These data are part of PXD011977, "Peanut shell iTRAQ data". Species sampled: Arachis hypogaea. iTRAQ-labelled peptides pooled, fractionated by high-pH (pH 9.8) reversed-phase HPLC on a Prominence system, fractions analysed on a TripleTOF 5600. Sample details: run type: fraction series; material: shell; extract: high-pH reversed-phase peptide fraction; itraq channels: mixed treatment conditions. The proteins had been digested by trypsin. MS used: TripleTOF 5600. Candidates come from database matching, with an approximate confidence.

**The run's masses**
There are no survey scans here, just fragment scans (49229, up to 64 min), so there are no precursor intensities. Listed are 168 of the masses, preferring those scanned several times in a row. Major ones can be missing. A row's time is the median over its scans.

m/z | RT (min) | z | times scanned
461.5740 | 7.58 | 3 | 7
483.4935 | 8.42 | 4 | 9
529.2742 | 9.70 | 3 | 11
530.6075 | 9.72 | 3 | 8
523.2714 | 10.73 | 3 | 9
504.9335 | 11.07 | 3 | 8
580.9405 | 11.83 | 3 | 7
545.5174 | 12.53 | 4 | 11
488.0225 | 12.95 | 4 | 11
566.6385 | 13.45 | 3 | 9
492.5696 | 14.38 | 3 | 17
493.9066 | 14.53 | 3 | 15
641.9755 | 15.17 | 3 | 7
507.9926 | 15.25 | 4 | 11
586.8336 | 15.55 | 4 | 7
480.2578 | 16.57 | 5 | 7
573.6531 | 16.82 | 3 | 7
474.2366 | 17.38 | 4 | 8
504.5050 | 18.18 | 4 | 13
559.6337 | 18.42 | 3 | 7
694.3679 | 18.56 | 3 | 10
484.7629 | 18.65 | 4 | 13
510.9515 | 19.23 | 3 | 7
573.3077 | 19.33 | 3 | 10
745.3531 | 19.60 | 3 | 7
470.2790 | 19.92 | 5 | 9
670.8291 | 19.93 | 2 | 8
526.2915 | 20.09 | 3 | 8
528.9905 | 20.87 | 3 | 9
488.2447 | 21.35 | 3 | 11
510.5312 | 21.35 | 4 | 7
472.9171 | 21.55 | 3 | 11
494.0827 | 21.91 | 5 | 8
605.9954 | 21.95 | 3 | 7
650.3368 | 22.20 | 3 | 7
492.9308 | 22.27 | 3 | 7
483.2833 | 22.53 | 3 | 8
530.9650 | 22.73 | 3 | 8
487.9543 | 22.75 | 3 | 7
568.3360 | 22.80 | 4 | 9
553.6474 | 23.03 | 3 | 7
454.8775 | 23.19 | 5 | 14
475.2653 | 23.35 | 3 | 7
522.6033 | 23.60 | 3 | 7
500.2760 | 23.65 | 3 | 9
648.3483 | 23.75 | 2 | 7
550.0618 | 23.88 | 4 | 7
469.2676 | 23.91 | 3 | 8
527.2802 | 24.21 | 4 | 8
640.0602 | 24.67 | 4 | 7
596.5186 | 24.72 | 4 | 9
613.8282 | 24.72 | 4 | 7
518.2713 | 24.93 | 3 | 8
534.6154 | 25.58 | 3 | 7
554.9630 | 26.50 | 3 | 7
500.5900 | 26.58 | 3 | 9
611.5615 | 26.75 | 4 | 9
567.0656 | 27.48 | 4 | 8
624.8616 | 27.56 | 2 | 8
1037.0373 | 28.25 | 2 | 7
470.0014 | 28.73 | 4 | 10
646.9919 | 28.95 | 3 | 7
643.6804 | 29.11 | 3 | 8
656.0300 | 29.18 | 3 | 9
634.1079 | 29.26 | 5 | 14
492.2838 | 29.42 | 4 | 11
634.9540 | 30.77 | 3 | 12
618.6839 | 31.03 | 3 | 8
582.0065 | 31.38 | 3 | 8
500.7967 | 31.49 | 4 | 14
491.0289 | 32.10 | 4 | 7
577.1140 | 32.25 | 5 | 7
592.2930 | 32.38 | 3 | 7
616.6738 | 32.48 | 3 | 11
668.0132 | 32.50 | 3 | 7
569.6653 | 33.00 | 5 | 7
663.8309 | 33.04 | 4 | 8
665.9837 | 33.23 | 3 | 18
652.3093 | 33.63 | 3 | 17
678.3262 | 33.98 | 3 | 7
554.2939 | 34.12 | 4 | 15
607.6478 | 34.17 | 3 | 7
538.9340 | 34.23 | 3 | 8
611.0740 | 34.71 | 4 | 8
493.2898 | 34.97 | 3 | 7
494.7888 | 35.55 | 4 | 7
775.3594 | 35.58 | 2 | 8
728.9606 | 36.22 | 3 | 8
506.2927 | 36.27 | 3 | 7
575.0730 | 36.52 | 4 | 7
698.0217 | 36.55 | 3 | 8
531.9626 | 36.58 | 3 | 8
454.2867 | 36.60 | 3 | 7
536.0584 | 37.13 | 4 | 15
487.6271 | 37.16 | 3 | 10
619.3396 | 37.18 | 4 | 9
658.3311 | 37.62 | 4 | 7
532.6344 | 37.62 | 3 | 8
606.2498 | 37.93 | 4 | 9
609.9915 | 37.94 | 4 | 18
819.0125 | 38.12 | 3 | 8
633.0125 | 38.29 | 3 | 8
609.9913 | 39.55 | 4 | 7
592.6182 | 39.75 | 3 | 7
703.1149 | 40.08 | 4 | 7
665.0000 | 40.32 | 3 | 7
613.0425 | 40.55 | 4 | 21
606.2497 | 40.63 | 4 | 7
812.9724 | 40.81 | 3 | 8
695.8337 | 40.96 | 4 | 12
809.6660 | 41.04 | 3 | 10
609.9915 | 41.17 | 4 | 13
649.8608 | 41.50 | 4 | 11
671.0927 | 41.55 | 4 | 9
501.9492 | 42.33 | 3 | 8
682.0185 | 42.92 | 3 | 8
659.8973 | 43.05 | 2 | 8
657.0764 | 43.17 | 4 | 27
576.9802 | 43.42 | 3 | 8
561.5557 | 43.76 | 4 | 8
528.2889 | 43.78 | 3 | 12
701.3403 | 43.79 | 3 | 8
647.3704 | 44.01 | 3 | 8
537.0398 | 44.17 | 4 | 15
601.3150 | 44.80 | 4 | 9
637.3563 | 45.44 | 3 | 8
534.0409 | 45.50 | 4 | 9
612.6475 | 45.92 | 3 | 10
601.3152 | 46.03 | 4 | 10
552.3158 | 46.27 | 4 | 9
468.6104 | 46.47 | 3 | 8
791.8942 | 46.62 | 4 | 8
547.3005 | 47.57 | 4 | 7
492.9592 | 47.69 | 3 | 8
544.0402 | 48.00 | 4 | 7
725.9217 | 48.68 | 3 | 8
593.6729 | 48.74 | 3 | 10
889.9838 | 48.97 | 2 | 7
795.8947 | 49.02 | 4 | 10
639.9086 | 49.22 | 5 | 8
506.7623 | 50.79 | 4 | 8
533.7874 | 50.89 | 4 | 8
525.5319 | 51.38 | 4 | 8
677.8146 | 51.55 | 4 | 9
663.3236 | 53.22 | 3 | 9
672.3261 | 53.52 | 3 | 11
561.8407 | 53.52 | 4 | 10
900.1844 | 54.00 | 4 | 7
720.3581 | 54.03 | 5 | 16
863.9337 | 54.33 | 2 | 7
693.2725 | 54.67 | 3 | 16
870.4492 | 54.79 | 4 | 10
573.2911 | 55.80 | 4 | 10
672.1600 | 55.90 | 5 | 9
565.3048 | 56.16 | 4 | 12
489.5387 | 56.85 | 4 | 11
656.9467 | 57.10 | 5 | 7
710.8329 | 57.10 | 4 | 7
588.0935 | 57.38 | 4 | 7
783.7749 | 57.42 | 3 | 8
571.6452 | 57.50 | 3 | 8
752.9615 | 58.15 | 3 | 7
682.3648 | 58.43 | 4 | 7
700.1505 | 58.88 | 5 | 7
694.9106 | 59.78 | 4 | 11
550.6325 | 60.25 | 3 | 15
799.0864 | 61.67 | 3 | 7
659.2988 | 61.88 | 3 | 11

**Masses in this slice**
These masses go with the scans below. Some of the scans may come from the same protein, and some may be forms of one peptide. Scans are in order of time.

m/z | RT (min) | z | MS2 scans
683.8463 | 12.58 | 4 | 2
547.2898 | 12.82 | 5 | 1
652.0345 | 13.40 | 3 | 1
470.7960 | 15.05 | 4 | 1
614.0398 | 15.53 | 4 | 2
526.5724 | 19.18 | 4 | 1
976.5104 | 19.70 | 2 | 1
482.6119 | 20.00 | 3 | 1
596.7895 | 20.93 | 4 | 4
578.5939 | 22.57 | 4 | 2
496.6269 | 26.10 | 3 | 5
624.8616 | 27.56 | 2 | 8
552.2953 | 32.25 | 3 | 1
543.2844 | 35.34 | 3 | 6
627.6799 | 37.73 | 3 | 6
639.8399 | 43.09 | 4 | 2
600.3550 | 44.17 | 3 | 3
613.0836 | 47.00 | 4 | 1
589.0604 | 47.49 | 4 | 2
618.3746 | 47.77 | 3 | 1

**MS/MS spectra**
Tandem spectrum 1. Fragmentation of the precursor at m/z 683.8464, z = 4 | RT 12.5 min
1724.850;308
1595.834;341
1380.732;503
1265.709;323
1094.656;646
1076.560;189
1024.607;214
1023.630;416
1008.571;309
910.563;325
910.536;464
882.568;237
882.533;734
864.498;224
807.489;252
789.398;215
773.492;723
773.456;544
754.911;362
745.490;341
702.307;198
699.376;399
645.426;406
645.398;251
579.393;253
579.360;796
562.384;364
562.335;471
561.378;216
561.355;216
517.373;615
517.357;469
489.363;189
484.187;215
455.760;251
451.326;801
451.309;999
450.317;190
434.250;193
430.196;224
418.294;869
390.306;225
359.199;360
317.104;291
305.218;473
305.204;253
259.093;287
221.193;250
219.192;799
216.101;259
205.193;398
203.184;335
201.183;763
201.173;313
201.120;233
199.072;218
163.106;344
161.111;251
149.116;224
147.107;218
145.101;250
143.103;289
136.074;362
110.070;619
Peak labels:
- 451.33: y1 +K(itraq8)
- 579.39: y2 +Q
- 807.49: y4 +DI
- 864.50: y5 +G
- 1008.57: y7 +SG
- 418.29: b1 +(itraq8)-L
- 517.36: b2 +V
- 645.43: b3 +Q
- 773.49: b4 +Q
- 910.54: b5 +H
- 455.76: b5 2+
- 1023.63: b6 +L
- 1094.66: b7 +A
- 1265.71: b10 +GGG
- 1380.73: b11 +D
- 754.91: b12 2+ +Q
- 1595.83: b13 +S
- 1724.85: b14 +E
- 561.36: y2-H2O
- 562.34: y2-NH3
- 789.40: b13-H2O 2+
- 390.31: a1
- 489.36: a2
- 745.49: a4
- 882.53: a5
- 317.10: internal-SGGD
- 110.07: immonium H
Top hit: (itraq8)-LVQQHLAGGGDQSESGGDIQK(itraq8) [99%]
From: RWP-RK domain-containing protein (Ahy_Scaffold1g107205, A0A444WV06)

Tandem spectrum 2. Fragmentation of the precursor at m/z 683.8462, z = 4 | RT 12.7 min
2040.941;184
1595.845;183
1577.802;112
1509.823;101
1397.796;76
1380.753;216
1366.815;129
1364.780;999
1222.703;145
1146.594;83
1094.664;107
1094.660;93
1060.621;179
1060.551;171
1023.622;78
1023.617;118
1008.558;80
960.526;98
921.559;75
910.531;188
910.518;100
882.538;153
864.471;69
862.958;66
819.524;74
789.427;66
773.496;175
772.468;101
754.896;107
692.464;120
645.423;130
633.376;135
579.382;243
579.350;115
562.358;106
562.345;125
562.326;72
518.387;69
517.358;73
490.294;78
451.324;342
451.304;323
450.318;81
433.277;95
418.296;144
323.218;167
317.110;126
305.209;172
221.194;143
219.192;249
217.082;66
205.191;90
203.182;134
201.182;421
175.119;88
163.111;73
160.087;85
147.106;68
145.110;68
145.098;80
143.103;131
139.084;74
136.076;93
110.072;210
The same precursor as scan 1 and at about the same time. Shared peaks include that scan's b6, b7, b11, b12 2+, b13, y1, y2 and y7.
Peak labels:
- 451.32: y1 +K(itraq8)
- 579.38: y2 +Q
- 692.46: y3 +I
- 921.56: y6 +GGD
- 1008.56: y7 +S
- 418.30: b1 +(itraq8)-L
- 517.36: b2 +V
- 645.42: b3 +Q
- 773.50: b4 +Q
- 910.53: b5 +H
- 1023.62: b6 +L
- 1094.66: b7 +A
- 633.38: b10 2+ +GGG
- 1380.75: b11 +D
- 754.90: b12 2+ +Q
- 1595.85: b13 +S
- 862.96: b14 2+ +E
- 2040.94: b18
- 562.35: y2-NH3
- 1577.80: b13-H2O
- 789.43: b13-H2O 2+
- 882.54: a5
- 317.11: internal-SGGD
- 110.07: immonium H
- 305.21: whole tag
Top hit: (itraq8)-LVQQHLAGGGDQSESGGDIQK(itraq8) [99%]
From: RWP-RK domain-containing protein (Ahy_Scaffold1g107205, A0A444WV06)

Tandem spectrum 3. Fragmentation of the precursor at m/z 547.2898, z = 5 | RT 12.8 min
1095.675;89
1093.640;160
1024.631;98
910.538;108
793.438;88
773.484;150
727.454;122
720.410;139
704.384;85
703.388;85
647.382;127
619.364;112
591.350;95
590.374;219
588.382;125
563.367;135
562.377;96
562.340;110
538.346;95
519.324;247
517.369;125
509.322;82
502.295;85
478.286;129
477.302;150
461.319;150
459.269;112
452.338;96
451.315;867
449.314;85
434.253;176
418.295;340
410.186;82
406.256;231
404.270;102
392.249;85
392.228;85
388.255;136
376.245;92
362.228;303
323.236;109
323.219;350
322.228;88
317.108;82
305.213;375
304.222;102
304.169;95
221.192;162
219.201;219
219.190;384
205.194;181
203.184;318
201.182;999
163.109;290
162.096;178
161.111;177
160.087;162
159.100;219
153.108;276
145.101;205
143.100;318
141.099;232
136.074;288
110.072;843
The same neutral mass as scan 1, at another charge and at about the same time. Shared peaks include scan 1's b1, b2, b4, b5 and y1.
Peak labels:
- 451.32: y1 +K(itraq8)
- 418.30: b1 +(itraq8)-L
- 517.37: b2 +V
- 773.48: b4 +QQ
- 910.54: b5 +H
- 562.34: y2-NH3
- 317.11: internal-SGGD
- 110.07: immonium H
- 305.21: whole tag
Top hit: (itraq8)-LVQQHLAGGGDQSESGGDIQK(itraq8) [90%]
From: RWP-RK domain-containing protein (Ahy_Scaffold1g107205, A0A444WV06)

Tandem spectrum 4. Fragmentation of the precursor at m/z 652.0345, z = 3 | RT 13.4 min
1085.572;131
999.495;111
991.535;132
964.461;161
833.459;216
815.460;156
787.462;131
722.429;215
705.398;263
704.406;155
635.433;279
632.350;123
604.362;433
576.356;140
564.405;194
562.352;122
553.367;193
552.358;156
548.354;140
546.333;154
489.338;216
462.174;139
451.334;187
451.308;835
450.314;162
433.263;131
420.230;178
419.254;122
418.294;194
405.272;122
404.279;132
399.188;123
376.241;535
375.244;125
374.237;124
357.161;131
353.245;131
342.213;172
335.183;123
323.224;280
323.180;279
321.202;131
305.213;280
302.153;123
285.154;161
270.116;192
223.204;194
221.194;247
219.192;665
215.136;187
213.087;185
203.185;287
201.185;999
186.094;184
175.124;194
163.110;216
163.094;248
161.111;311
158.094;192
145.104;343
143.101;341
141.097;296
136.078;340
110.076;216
Peak labels:
- 451.31: y1 +K(itraq8)
- 564.41: y2 +I
- 635.43: y3 +A
- 418.29: y5 2+ +TV
- 376.24: b1 +(itraq8)-A
- 489.34: b2 +I
- 604.36: b3 +D
- 705.40: b4 +T
- 833.46: b5 +Q
- 991.54: b7 +TG
- 552.36: y8-H2O 2+
- 815.46: b5-H2O
- 576.36: a3
- 305.21: whole tag
Top hit: (itraq8)-AIDTQTGQTVAIK(itraq8) [99%]
From: Protein kinase domain-containing protein (Ahy_A05g022906, A0A444Z0V9)

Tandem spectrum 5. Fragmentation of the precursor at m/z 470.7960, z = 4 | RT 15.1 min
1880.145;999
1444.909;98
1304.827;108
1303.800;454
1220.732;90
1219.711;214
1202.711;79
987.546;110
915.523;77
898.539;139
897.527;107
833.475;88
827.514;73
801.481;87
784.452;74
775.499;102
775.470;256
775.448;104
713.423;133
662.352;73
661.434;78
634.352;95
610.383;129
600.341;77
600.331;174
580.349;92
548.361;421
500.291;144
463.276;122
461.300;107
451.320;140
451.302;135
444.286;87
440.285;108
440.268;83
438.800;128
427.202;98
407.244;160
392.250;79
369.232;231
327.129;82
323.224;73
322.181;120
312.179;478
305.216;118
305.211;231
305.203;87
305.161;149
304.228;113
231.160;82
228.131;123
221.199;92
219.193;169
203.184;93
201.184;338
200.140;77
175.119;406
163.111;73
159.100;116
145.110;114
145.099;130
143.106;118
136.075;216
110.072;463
Peak labels:
- 175.12: y1 +R
- 322.18: y2 +F
- 548.36: y4 +II
- 661.43: y5 +I
- 775.47: y6 +N
- 987.55: y8 +PD
- 461.30: b1 +(itraq8)-R
- 231.16: b1 2+
- 369.23: b4 3+ +K(itraq8)PD
- 1219.71: b5 +N
- 610.38: b5 2+
- 407.24: b5 3+
- 305.16: y2-NH3
- 438.80: b2-NH3 2+
- 1202.71: b5-NH3
- 1880.15: parent
- 327.13: internal-PDN
- 305.21: whole tag
- 1220.73: b5 13C
Top hit: (itraq8)-RK(itraq8)PDNIIIFR [99%]
From: Protein argonaute (Ahy_A07g031552, A0A445C479)

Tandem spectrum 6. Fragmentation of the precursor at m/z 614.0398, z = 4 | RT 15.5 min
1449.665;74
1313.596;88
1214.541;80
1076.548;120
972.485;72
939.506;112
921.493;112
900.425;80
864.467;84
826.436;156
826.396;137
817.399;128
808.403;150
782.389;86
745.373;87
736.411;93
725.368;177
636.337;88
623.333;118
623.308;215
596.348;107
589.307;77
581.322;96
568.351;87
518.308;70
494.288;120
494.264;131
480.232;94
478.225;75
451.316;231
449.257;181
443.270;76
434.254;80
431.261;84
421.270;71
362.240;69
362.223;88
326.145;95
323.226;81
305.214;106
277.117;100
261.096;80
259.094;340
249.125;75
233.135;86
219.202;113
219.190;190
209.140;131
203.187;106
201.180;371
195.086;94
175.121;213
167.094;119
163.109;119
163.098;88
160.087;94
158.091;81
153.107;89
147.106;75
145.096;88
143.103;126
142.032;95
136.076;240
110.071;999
Peak labels:
- 175.12: y1 +R
- 494.26: y4 +FAT
- 623.31: y5 +E
- 817.40: y7 +GH
- 362.24: b1 +(itraq8)-G
- 449.26: b2 +S
- 596.35: b3 +F
- 725.37: b4 +E
- 826.44: b5 +T
- 939.51: b6 +I
- 1076.55: b7 +H
- 745.37: b11 2+
- 158.09: y1-NH3
- 900.43: y8-CH4SO
- 1214.54: y11-CH4SO
- 431.26: b2-H2O
- 808.40: b5-H2O
- 921.49: b6-H2O
- 421.27: a2
- 568.35: a3
- 110.07: immonium H
- 305.21: whole tag
Top hit: (itraq8)-GSFETIHVQDAM(ox)GHEFATR [99%]
From: a variant or close relative of 40S ribosomal protein S4 (Ahy_B09g098635, A0A444XRT3)

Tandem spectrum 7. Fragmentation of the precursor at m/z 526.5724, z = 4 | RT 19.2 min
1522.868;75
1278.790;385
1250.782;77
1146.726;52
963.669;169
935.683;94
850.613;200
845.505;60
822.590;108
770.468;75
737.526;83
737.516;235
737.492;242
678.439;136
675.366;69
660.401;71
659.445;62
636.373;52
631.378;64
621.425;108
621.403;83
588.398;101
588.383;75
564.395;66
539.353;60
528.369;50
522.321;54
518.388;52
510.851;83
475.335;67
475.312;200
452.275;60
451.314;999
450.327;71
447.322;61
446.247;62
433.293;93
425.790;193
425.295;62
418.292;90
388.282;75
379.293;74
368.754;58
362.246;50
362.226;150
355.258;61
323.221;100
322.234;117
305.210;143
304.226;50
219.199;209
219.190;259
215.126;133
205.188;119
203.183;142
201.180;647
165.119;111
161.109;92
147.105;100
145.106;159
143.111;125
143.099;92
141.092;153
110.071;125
Peak labels:
- 451.31: y1 +K(itraq8)
- 564.40: y2 +L
- 621.43: y3 +G
- 678.44: y4 +G
- 737.52: b1 +(itraq8)-K(itraq8)
- 850.61: b2 +L
- 425.79: b2 2+
- 963.67: b3 +I
- 510.85: b4 2+ +G
- 539.35: b5 2+ +G
- 1278.79: b7 +SN
- 770.47: b10 2+ +FGG
- 675.37: y11-NH3 2+
- 1146.73: b6-H2O
- 631.38: b7-NH3 2+
- 1522.87: b10-NH3
- 822.59: a2
- 935.68: a3
- 1250.78: a7
- 522.32: parent-NH3 4+
- 305.21: whole tag
Top hit: (itraq8)-K(itraq8)LIGGSNFGGLK(itraq8) [99%]
From: Enoyl reductase (ER) domain-containing protein (Ahy_B03g063593, A0A444ZXU4)

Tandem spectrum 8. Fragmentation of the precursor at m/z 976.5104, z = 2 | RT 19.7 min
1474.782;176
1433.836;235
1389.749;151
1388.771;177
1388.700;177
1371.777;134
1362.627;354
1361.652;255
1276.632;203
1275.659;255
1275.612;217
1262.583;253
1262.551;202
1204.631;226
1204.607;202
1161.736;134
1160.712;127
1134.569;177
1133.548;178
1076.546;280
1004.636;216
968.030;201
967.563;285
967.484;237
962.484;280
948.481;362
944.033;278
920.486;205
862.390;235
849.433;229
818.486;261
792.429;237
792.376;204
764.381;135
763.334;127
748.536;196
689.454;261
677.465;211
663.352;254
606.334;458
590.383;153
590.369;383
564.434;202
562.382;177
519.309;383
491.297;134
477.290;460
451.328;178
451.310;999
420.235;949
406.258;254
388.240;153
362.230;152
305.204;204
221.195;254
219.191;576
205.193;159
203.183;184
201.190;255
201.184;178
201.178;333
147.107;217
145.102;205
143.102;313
Peak labels:
- 388.24: y3 +VNR
- 763.33: y7
- 862.39: y8 +V
- 1076.55: y10 +DV
- 1133.55: y11 +G
- 1262.58: y12 +E
- 1361.65: y13 +V
- 1474.78: y14 +I
- 406.26: b1 +(itraq8)-T
- 477.29: b2 +A
- 590.38: b3 +I
- 689.45: b4 +V
- 818.49: b5 +E
- 764.38: y15-H2O 2+
- 562.38: a3
- 967.48: parent-NH3 2+
- 1134.57: y11 13C
Top hit: (itraq8)-TAIVEGDVVGGTC(cam)VNR with an M+1 precursor [99%]
From: dihydrolipoyl dehydrogenase (Ahy_B01g055548, A0A445AWI7)

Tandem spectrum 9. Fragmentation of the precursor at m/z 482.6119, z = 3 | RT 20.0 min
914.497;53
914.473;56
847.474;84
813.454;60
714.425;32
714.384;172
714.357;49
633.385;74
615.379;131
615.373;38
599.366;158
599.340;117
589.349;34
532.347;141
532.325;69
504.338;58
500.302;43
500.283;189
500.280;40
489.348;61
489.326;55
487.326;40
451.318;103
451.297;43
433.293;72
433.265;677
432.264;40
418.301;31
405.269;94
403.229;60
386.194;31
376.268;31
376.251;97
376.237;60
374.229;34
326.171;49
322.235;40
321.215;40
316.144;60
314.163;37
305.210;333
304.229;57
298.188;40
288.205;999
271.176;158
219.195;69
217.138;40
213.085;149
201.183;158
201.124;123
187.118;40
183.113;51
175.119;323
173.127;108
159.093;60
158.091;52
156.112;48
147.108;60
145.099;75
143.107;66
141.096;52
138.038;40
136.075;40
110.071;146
Peak labels:
- 175.12: y1 +R
- 288.21: y2 +I
- 403.23: y3 +D
- 500.28: y4 +P
- 599.34: y5 +V
- 714.38: y6 +D
- 813.45: y7 +V
- 914.50: y8 +T
- 433.27: b1 +(itraq8)-Q
- 532.35: b2 +V
- 633.39: b3 +T
- 847.47: b5 +VD
- 158.09: y1-NH3
- 271.18: y2-NH3
- 386.19: y3-NH3
- 615.38: b3-H2O
- 714.43: b4-H2O
- 405.27: a1
- 504.34: a2
- 173.13: internal-VT-CO
- 183.11: internal-VT-H2O
- 201.12: internal-VT
- 213.09: internal-PD
- 326.17: internal-PDI
- 305.21: whole tag
Top hit: (itraq8)-QVTVDVPDIR [99%]
From: AAA+ ATPase domain-containing protein (Ahy_B04g070459, A0A444ZH09)

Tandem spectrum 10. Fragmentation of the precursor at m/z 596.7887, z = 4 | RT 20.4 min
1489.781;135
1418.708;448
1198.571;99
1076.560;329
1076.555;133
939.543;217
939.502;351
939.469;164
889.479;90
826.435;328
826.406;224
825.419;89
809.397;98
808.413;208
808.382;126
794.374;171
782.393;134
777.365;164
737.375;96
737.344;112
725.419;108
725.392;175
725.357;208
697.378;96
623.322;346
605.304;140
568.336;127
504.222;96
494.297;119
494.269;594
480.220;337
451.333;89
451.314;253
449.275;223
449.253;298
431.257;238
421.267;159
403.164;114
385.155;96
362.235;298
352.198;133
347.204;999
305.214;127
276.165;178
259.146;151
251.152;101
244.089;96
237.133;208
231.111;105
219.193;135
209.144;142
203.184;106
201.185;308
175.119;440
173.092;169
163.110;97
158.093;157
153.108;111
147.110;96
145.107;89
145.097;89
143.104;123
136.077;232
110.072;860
Peak labels:
- 175.12: y1 +R
- 276.17: y2 +T
- 347.20: y3 +A
- 494.27: y4 +F
- 623.32: y5 +E
- 737.34: y6 +N
- 794.37: y7 +G
- 362.24: b1 +(itraq8)-G
- 449.28: b2 +S
- 725.39: b4 +FE
- 826.44: b5 +T
- 939.50: b6 +I
- 1076.56: b7 +H
- 1418.71: b10 +VQD
- 1489.78: b11 +A
- 158.09: y1-NH3
- 259.15: y2-NH3
- 605.30: y5-H2O
- 777.37: y7-NH3
- 431.26: b2-H2O
- 808.41: b5-H2O
- 421.27: a2
- 568.34: a3
- 697.38: a4
- 145.10: internal-AT-CO
- 173.09: internal-AT
- 209.14: internal-HV-CO
- 237.13: internal-HV
- 244.09: internal-QD
- 251.15: internal-IH
- 352.20: internal-TIH
- 480.22: internal-HVQD
- 110.07: immonium H
- 305.21: whole tag
Top hit: (itraq8)-GSFETIHVQDATGNEFATR [99%]
From: 40S ribosomal protein S4 (Ahy_B09g098635, A0A444XRT3)

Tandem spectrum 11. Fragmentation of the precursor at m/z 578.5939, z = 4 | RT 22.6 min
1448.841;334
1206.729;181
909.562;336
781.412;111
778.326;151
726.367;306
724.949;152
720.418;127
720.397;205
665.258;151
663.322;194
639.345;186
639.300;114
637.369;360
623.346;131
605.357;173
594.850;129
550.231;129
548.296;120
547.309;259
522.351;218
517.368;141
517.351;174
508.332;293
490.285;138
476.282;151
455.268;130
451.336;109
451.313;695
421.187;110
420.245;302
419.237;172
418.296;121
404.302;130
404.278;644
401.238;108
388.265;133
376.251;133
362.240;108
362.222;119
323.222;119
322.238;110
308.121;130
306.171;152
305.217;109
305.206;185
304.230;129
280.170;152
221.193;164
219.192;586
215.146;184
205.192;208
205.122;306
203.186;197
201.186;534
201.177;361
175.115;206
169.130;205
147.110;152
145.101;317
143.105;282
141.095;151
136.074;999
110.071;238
Peak labels:
- 451.31: y1 +K(itraq8)
- 522.35: y2 +A
- 637.37: y3 +D
- 420.25: b1 +(itraq8)-D
- 909.56: b3 +GK(itraq8)
- 455.27: b3 2+
- 1206.73: b6 +PVT
- 1448.84: b8 +IE
- 724.95: b8 2+
- 594.85: b6-H2O 2+
- 305.21: whole tag
Top hit: (itraq8)-DGK(itraq8)PVTIELIDAK(itraq8) [99%]
From: dihydrolipoyl dehydrogenase (Ahy_B01g055548, A0A445AWI7)

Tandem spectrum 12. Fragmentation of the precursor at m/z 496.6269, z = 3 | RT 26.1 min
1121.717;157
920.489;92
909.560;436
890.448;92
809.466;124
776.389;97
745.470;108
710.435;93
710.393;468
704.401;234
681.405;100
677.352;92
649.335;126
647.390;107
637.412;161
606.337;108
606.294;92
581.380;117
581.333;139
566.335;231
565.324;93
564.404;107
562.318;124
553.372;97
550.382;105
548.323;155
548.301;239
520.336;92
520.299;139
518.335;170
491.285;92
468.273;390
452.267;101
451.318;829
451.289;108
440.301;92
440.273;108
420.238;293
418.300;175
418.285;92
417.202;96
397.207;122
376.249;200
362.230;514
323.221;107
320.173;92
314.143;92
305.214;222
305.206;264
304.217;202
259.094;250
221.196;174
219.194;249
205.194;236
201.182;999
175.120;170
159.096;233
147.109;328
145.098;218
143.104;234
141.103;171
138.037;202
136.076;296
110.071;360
Peak labels:
- 451.32: y1 +K(itraq8)
- 550.38: y2 +V
- 637.41: y3 +S
- 362.23: b1 +(itraq8)-G
- 548.32: b2 +W
- 647.39: b3 +V
- 704.40: b4 +G
- 920.49: b6-H2O
- 520.34: a2
- 305.21: whole tag
Top hit: (itraq8)-GWVGFSVK(itraq8) [99%]
From: starch synthase (Ahy_B10g105501, A0A444X849)

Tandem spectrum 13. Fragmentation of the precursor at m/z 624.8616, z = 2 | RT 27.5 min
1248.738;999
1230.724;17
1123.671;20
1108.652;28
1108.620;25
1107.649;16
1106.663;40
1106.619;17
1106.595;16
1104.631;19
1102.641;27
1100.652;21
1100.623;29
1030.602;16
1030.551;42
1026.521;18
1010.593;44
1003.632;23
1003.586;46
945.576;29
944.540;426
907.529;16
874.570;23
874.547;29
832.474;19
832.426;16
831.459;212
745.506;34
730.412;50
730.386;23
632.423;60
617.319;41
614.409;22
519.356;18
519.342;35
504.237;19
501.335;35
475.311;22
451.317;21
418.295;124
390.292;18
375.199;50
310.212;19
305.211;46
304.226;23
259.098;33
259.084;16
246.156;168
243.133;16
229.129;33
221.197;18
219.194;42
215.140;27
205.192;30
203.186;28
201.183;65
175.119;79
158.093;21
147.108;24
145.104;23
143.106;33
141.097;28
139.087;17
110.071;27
Peak labels:
- 175.12: y1 +R
- 246.16: y2 +A
- 375.20: y3 +E
- 504.24: y4 +E
- 617.32: y5 +I
- 730.41: y6 +I
- 831.46: y7 +T
- 418.30: b1 +(itraq8)-L
- 519.34: b2 +T
- 632.42: b3 +I
- 745.51: b4 +I
- 874.55: b5 +E
- 1003.59: b6 +E
- 158.09: y1-NH3
- 229.13: y2-NH3
- 501.34: b2-H2O
- 614.41: b3-H2O
- 390.29: a1
- 1248.74: parent
- 305.21: whole tag
- 832.47: y7 13C
Top hit: (itraq8)-LTIIEEAR [99%]
From: 40S ribosomal protein S4 (Ahy_B09g098635, A0A444XRT3)

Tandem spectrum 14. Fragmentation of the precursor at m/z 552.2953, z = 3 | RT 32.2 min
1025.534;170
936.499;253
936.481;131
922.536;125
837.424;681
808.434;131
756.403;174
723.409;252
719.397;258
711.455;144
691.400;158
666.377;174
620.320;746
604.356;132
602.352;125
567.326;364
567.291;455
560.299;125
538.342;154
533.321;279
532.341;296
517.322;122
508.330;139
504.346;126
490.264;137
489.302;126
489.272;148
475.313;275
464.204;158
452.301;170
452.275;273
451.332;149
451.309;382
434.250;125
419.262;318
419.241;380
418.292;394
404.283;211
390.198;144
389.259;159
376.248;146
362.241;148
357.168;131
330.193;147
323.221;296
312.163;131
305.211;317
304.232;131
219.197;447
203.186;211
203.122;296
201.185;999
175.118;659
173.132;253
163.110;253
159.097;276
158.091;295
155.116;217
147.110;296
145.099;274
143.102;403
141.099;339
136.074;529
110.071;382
Peak labels:
- 175.12: y1 +R
- 390.20: y4 +TGG
- 489.27: y5 +V
- 620.32: y6 +M
- 719.40: y7 +V
- 452.28: b1 +(itraq8)-F
- 567.29: b2 +D
- 666.38: b3 +V
- 723.41: b4 +G
- 837.42: b5 +N
- 936.50: b6 +V
- 158.09: y1-NH3
- 305.21: whole tag
Top hit: (itraq8)-FDVGNVVMVTGGR [99%]
From: 40S ribosomal protein S4 (Ahy_B09g098635, A0A444XRT3)

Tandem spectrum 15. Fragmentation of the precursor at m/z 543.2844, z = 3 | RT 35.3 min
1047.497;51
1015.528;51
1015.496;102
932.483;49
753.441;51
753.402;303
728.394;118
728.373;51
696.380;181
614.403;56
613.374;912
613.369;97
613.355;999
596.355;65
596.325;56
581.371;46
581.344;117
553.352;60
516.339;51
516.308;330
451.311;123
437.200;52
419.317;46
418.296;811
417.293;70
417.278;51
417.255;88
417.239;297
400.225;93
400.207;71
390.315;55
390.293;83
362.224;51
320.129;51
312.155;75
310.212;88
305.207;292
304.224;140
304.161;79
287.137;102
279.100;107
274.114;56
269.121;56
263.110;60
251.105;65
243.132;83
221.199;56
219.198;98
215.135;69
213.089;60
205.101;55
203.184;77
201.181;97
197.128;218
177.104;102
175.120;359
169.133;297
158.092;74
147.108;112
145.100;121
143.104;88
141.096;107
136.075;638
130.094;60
Peak labels:
- 175.12: y1 +R
- 304.16: y2 +E
- 417.24: y3 +L
- 516.31: y4 +V
- 613.37: y5 +P
- 728.39: y6 +D
- 932.48: y8 +GF
- 1047.50: y9 +D
- 418.30: b1 +(itraq8)-L
- 581.37: b2 +Y
- 696.38: b3 +D
- 753.40: b4 +G
- 1015.50: b6 +FD
- 158.09: y1-NH3
- 287.14: y2-NH3
- 400.23: y3-NH3
- 596.33: y5-NH3
- 390.29: a1
- 553.35: a2
- 169.13: internal-PV-CO
- 197.13: internal-PV
- 213.09: internal-DP
- 215.14: internal-LE-CO
- 243.13: internal-LE
- 251.11: internal-YD-CO
- 279.10: internal-YD
- 310.21: internal-PVL
- 312.16: internal-DPV
- 136.08: immonium Y
- 305.21: whole tag
Top hit: (itraq8)-LYDGFDPVLER [99%]
From: Sucrose-phosphate synthase (Ahy_A01g001265, A0A445EMT6)

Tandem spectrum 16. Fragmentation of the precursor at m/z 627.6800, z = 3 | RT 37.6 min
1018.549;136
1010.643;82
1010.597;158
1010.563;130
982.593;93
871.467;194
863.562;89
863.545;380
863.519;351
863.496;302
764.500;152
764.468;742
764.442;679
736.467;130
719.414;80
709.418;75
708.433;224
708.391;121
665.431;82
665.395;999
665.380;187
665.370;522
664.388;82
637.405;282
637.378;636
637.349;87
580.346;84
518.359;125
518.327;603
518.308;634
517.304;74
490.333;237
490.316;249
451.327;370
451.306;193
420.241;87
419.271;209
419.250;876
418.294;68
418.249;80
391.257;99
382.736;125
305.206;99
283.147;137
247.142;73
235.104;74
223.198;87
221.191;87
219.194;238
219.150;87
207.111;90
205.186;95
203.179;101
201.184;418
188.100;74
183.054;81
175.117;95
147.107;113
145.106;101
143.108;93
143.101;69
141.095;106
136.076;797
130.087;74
Peak labels:
- 451.33: y1 +K(itraq8)
- 580.35: y2 +E
- 637.38: y3 +G
- 708.43: y4 +A
- 871.47: y5 +Y
- 1018.55: y6 +F
- 419.25: b1 +(itraq8)-N
- 518.33: b2 +V
- 665.40: b3 +F
- 764.47: b4 +V
- 863.52: b5 +V
- 1010.60: b6 +F
- 391.26: a1
- 490.33: a2
- 637.41: a3
- 736.47: a4
- 982.59: a6
- 207.11: internal-YA-CO
- 219.15: internal-VF-CO
- 235.10: internal-YA
- 247.14: internal-VF
- 136.08: immonium Y
Top hit: (itraq8)-NVFVVFYAGEK(itraq8) [99%]
From: V-type proton ATPase subunit a (Ahy_B03g068060, A0A445A8H3)

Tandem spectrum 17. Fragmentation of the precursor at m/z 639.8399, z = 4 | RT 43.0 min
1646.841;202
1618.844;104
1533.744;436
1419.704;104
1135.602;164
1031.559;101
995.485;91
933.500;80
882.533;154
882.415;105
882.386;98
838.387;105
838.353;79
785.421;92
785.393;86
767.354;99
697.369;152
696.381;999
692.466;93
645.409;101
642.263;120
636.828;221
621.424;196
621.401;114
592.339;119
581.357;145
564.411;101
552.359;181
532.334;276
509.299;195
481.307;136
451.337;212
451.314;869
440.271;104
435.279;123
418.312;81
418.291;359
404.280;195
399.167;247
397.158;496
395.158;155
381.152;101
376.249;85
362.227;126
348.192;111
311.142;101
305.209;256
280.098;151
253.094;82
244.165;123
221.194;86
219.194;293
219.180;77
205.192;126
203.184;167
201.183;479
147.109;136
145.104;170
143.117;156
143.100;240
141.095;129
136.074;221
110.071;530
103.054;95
Peak labels:
- 451.31: y1 +K(itraq8)
- 564.41: y2 +L
- 621.42: y3 +G
- 692.47: y4 +A
- 418.29: b1 +(itraq8)-L
- 581.36: b2 +Y
- 696.38: b3 +D
- 1135.60: b8
- 636.83: b9 2+ +H
- 1419.70: b10 +F
- 1533.74: b11 +N
- 1646.84: b12 +I
- 1618.84: a12
- 381.15: internal-GGEH
- 110.07: immonium H
- 136.07: immonium Y
- 305.21: whole tag
Top hit: (itraq8)-LYDPVGGEHFNIFAAGLK(itraq8) [90%] / (itraq8)-LYDPIGGDHFNIFAAGLK(itraq8) [10%]
From: starch synthase (Ahy_B10g105501, A0A444X849)

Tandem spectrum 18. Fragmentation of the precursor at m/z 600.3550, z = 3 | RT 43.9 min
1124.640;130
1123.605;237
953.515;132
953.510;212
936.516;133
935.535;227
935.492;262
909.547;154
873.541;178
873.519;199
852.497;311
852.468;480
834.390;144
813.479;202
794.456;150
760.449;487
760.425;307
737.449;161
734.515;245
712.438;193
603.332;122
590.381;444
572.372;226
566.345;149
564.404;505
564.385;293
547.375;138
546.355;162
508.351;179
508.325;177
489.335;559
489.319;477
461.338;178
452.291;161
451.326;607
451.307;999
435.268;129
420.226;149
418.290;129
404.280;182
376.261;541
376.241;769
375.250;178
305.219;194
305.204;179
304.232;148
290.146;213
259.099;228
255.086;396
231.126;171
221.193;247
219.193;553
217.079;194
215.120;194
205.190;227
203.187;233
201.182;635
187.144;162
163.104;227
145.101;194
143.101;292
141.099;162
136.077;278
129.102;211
Peak labels:
- 451.33: y1 +K(itraq8)
- 508.35: y2 +G
- 712.44: y4 +GF
- 813.48: y5 +T
- 376.24: b1 +(itraq8)-A
- 489.34: b2 +L
- 546.36: b3 +G
- 760.45: b5 +VD
- 873.54: b6 +I
- 909.55: y6-NH3
- 461.34: a2
Top hit: (itraq8)-ALGVDILTGFGK(itraq8) [99%]
From: dihydrolipoyl dehydrogenase (Ahy_B01g055548, A0A445AWI7)

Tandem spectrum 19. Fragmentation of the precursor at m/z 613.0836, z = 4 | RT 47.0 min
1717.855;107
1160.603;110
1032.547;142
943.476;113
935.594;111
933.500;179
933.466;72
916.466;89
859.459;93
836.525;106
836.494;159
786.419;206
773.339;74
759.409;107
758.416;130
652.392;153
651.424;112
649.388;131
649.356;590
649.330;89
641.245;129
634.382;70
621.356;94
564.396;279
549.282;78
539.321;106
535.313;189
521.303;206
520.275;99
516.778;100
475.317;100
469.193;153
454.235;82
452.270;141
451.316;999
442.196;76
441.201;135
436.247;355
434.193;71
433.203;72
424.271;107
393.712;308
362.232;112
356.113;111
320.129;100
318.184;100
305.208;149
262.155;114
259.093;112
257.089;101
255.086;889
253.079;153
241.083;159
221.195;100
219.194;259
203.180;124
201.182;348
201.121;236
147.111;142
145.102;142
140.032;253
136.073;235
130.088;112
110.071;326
Peak labels:
- 451.32: y1 +K(itraq8)
- 564.40: y2 +L
- 452.27: b1 +(itraq8)-F
- 539.32: b2 +S
- 652.39: b3 +I
- 1717.86: b12
- 859.46: b12 2+
- 943.48: b14 2+ +PA
- 521.30: b2-H2O
- 634.38: b3-H2O
- 424.27: a1
- 136.07: immonium Y
- 305.21: whole tag
Top hit: (itraq8)-FSIAYNLDREFGPALK(itraq8) [90%]
From: Vesicle-associated membrane protein (DS421_19g671150, A0A6B9VEZ9)

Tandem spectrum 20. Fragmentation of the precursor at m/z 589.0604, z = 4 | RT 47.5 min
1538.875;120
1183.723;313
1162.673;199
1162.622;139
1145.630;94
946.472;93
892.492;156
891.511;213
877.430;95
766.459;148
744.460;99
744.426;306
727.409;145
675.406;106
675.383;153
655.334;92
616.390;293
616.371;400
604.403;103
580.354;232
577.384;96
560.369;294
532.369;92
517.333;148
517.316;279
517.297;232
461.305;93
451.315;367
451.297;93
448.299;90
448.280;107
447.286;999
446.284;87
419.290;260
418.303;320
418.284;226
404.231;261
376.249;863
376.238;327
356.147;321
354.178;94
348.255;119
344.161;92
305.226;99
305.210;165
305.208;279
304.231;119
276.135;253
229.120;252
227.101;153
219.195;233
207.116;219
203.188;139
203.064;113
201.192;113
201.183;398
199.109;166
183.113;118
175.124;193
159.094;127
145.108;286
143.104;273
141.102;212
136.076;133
Peak labels:
- 175.12: y1 +R
- 404.23: y3 +QT
- 517.32: y4 +L
- 616.37: y5 +V
- 744.43: y6 +Q
- 891.51: y7 +F
- 1162.67: y10 +GTI
- 376.25: b1 +(itraq8)-A
- 447.29: b2 +A
- 560.37: b3 +I
- 675.41: b4 +D
- 877.43: b6 +SN(deam)
- 727.41: y6-NH3
- 1145.63: y10-NH3
- 946.47: b7-H2O
- 348.26: a1
- 419.29: a2
- 532.37: a3
- 305.21: whole tag
Top hit: (itraq8)-AAIDSN(deam)SQVGTIFQVLQTR [80%] / (itraq8)-AAIDSNSQVGTIFQVLQTR with an M+1 precursor [10%]
From: V-type proton ATPase subunit a (Ahy_B03g068060, A0A445A8H3)

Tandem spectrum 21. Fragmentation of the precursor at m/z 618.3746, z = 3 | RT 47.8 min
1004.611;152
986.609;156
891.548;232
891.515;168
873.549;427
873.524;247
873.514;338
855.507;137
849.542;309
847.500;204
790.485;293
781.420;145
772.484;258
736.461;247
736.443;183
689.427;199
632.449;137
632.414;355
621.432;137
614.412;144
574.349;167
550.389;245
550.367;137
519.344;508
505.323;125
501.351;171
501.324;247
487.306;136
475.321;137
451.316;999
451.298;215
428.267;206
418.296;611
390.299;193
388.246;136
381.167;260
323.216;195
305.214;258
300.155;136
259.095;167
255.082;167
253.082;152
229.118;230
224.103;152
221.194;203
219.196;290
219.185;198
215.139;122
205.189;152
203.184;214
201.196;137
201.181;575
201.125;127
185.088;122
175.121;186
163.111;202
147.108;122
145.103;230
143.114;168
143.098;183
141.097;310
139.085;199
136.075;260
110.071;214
Peak labels:
- 451.32: y1 +K(itraq8)
- 550.39: y2 +V
- 621.43: y3 +A
- 736.44: y4 +D
- 849.54: y5 +L
- 418.30: b1 +(itraq8)-I
- 519.34: b2 +T
- 632.41: b3 +I
- 689.43: b4 +G
- 790.49: b5 +T
- 891.55: b6 +T
- 1004.61: b7 +I
- 574.35: y8-NH3 2+
- 501.32: b2-H2O
- 614.41: b3-H2O
- 772.48: b5-H2O
- 873.52: b6-H2O
- 986.61: b7-H2O
- 390.30: a1
- 300.16: internal-LDA
- 305.21: whole tag
Top hit: (itraq8)-ITIGTTILDAVK(itraq8) [99%]
From: Uncharacterized protein (Ahy_B01g051872, A0A445AN76)

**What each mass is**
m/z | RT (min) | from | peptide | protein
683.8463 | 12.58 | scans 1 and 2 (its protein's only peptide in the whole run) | (itraq8)-LVQQHLAGGGDQSESGGDIQK(itraq8) | RWP-RK domain-containing protein (A0A444WV06) (rests on one peptide)
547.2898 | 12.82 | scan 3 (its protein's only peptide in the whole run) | (itraq8)-LVQQHLAGGGDQSESGGDIQK(itraq8) | RWP-RK domain-containing protein (A0A444WV06) (rests on one peptide)
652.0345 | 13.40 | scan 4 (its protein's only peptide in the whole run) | (itraq8)-AIDTQTGQTVAIK(itraq8) | Protein kinase domain-containing protein (A0A444Z0V9) (rests on one peptide)
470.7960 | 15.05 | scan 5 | (itraq8)-RK(itraq8)PDNIIIFR | Protein argonaute (A0A445C479)
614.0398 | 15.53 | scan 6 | (itraq8)-GSFETIHVQDAM(ox)GHEFATR | a variant or close relative of 40S ribosomal protein S4 (A0A444XRT3)
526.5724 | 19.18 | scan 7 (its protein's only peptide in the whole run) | (itraq8)-K(itraq8)LIGGSNFGGLK(itraq8) | Enoyl reductase (ER) domain-containing protein (A0A444ZXU4) (rests on one peptide)
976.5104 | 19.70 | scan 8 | (itraq8)-TAIVEGDVVGGTC(cam)VNR with an M+1 precursor | dihydrolipoyl dehydrogenase (A0A445AWI7)
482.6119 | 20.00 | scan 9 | (itraq8)-QVTVDVPDIR | AAA+ ATPase domain-containing protein (A0A444ZH09)
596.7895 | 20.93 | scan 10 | (itraq8)-GSFETIHVQDATGNEFATR | 40S ribosomal protein S4 (A0A444XRT3)
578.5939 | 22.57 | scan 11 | (itraq8)-DGK(itraq8)PVTIELIDAK(itraq8) | dihydrolipoyl dehydrogenase (A0A445AWI7)
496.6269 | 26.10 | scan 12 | (itraq8)-GWVGFSVK(itraq8) | starch synthase (A0A444X849)
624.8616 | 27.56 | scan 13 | (itraq8)-LTIIEEAR | 40S ribosomal protein S4 (A0A444XRT3)
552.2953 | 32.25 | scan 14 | (itraq8)-FDVGNVVMVTGGR | 40S ribosomal protein S4 (A0A444XRT3)
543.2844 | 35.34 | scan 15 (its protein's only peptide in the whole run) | (itraq8)-LYDGFDPVLER | Sucrose-phosphate synthase (A0A445EMT6) (rests on one peptide)
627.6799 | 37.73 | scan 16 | (itraq8)-NVFVVFYAGEK(itraq8) | V-type proton ATPase subunit a (A0A445A8H3)
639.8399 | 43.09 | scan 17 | (itraq8)-LYDPVGGEHFNIFAAGLK(itraq8) | starch synthase (A0A444X849)
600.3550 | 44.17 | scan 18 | (itraq8)-ALGVDILTGFGK(itraq8) | dihydrolipoyl dehydrogenase (A0A445AWI7)
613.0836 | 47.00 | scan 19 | (itraq8)-FSIAYNLDREFGPALK(itraq8) | Vesicle-associated membrane protein (A0A6B9VEZ9)
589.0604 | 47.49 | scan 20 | (itraq8)-AAIDSN(deam)SQVGTIFQVLQTR (uncertain) | V-type proton ATPase subunit a (A0A445A8H3)
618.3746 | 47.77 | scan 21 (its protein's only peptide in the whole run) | (itraq8)-ITIGTTILDAVK(itraq8) | Uncharacterized protein (A0A445AN76) (rests on one peptide)

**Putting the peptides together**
- Scans 6, 10, 13 and 14: 4 peptides of 40S ribosomal protein S4 (Ahy_B09g098635, A0A444XRT3) or of its close relatives.
- Scans 8, 11 and 18: 3 peptides of dihydrolipoyl dehydrogenase (Ahy_B01g055548, A0A445AWI7). These scans cover residues 109-124, 230-241 and 369-381 of its 652 residues.
- Scans 12 and 17: 2 peptides of starch synthase (Ahy_B10g105501, A0A444X849). These scans cover residues 467-484 and 635-642 of its 762 residues.
- Scans 16 and 20: 2 peptides of V-type proton ATPase subunit a (Ahy_B03g068060, A0A445A8H3). These scans cover residues 241-251 and 363-381 of its 820 residues.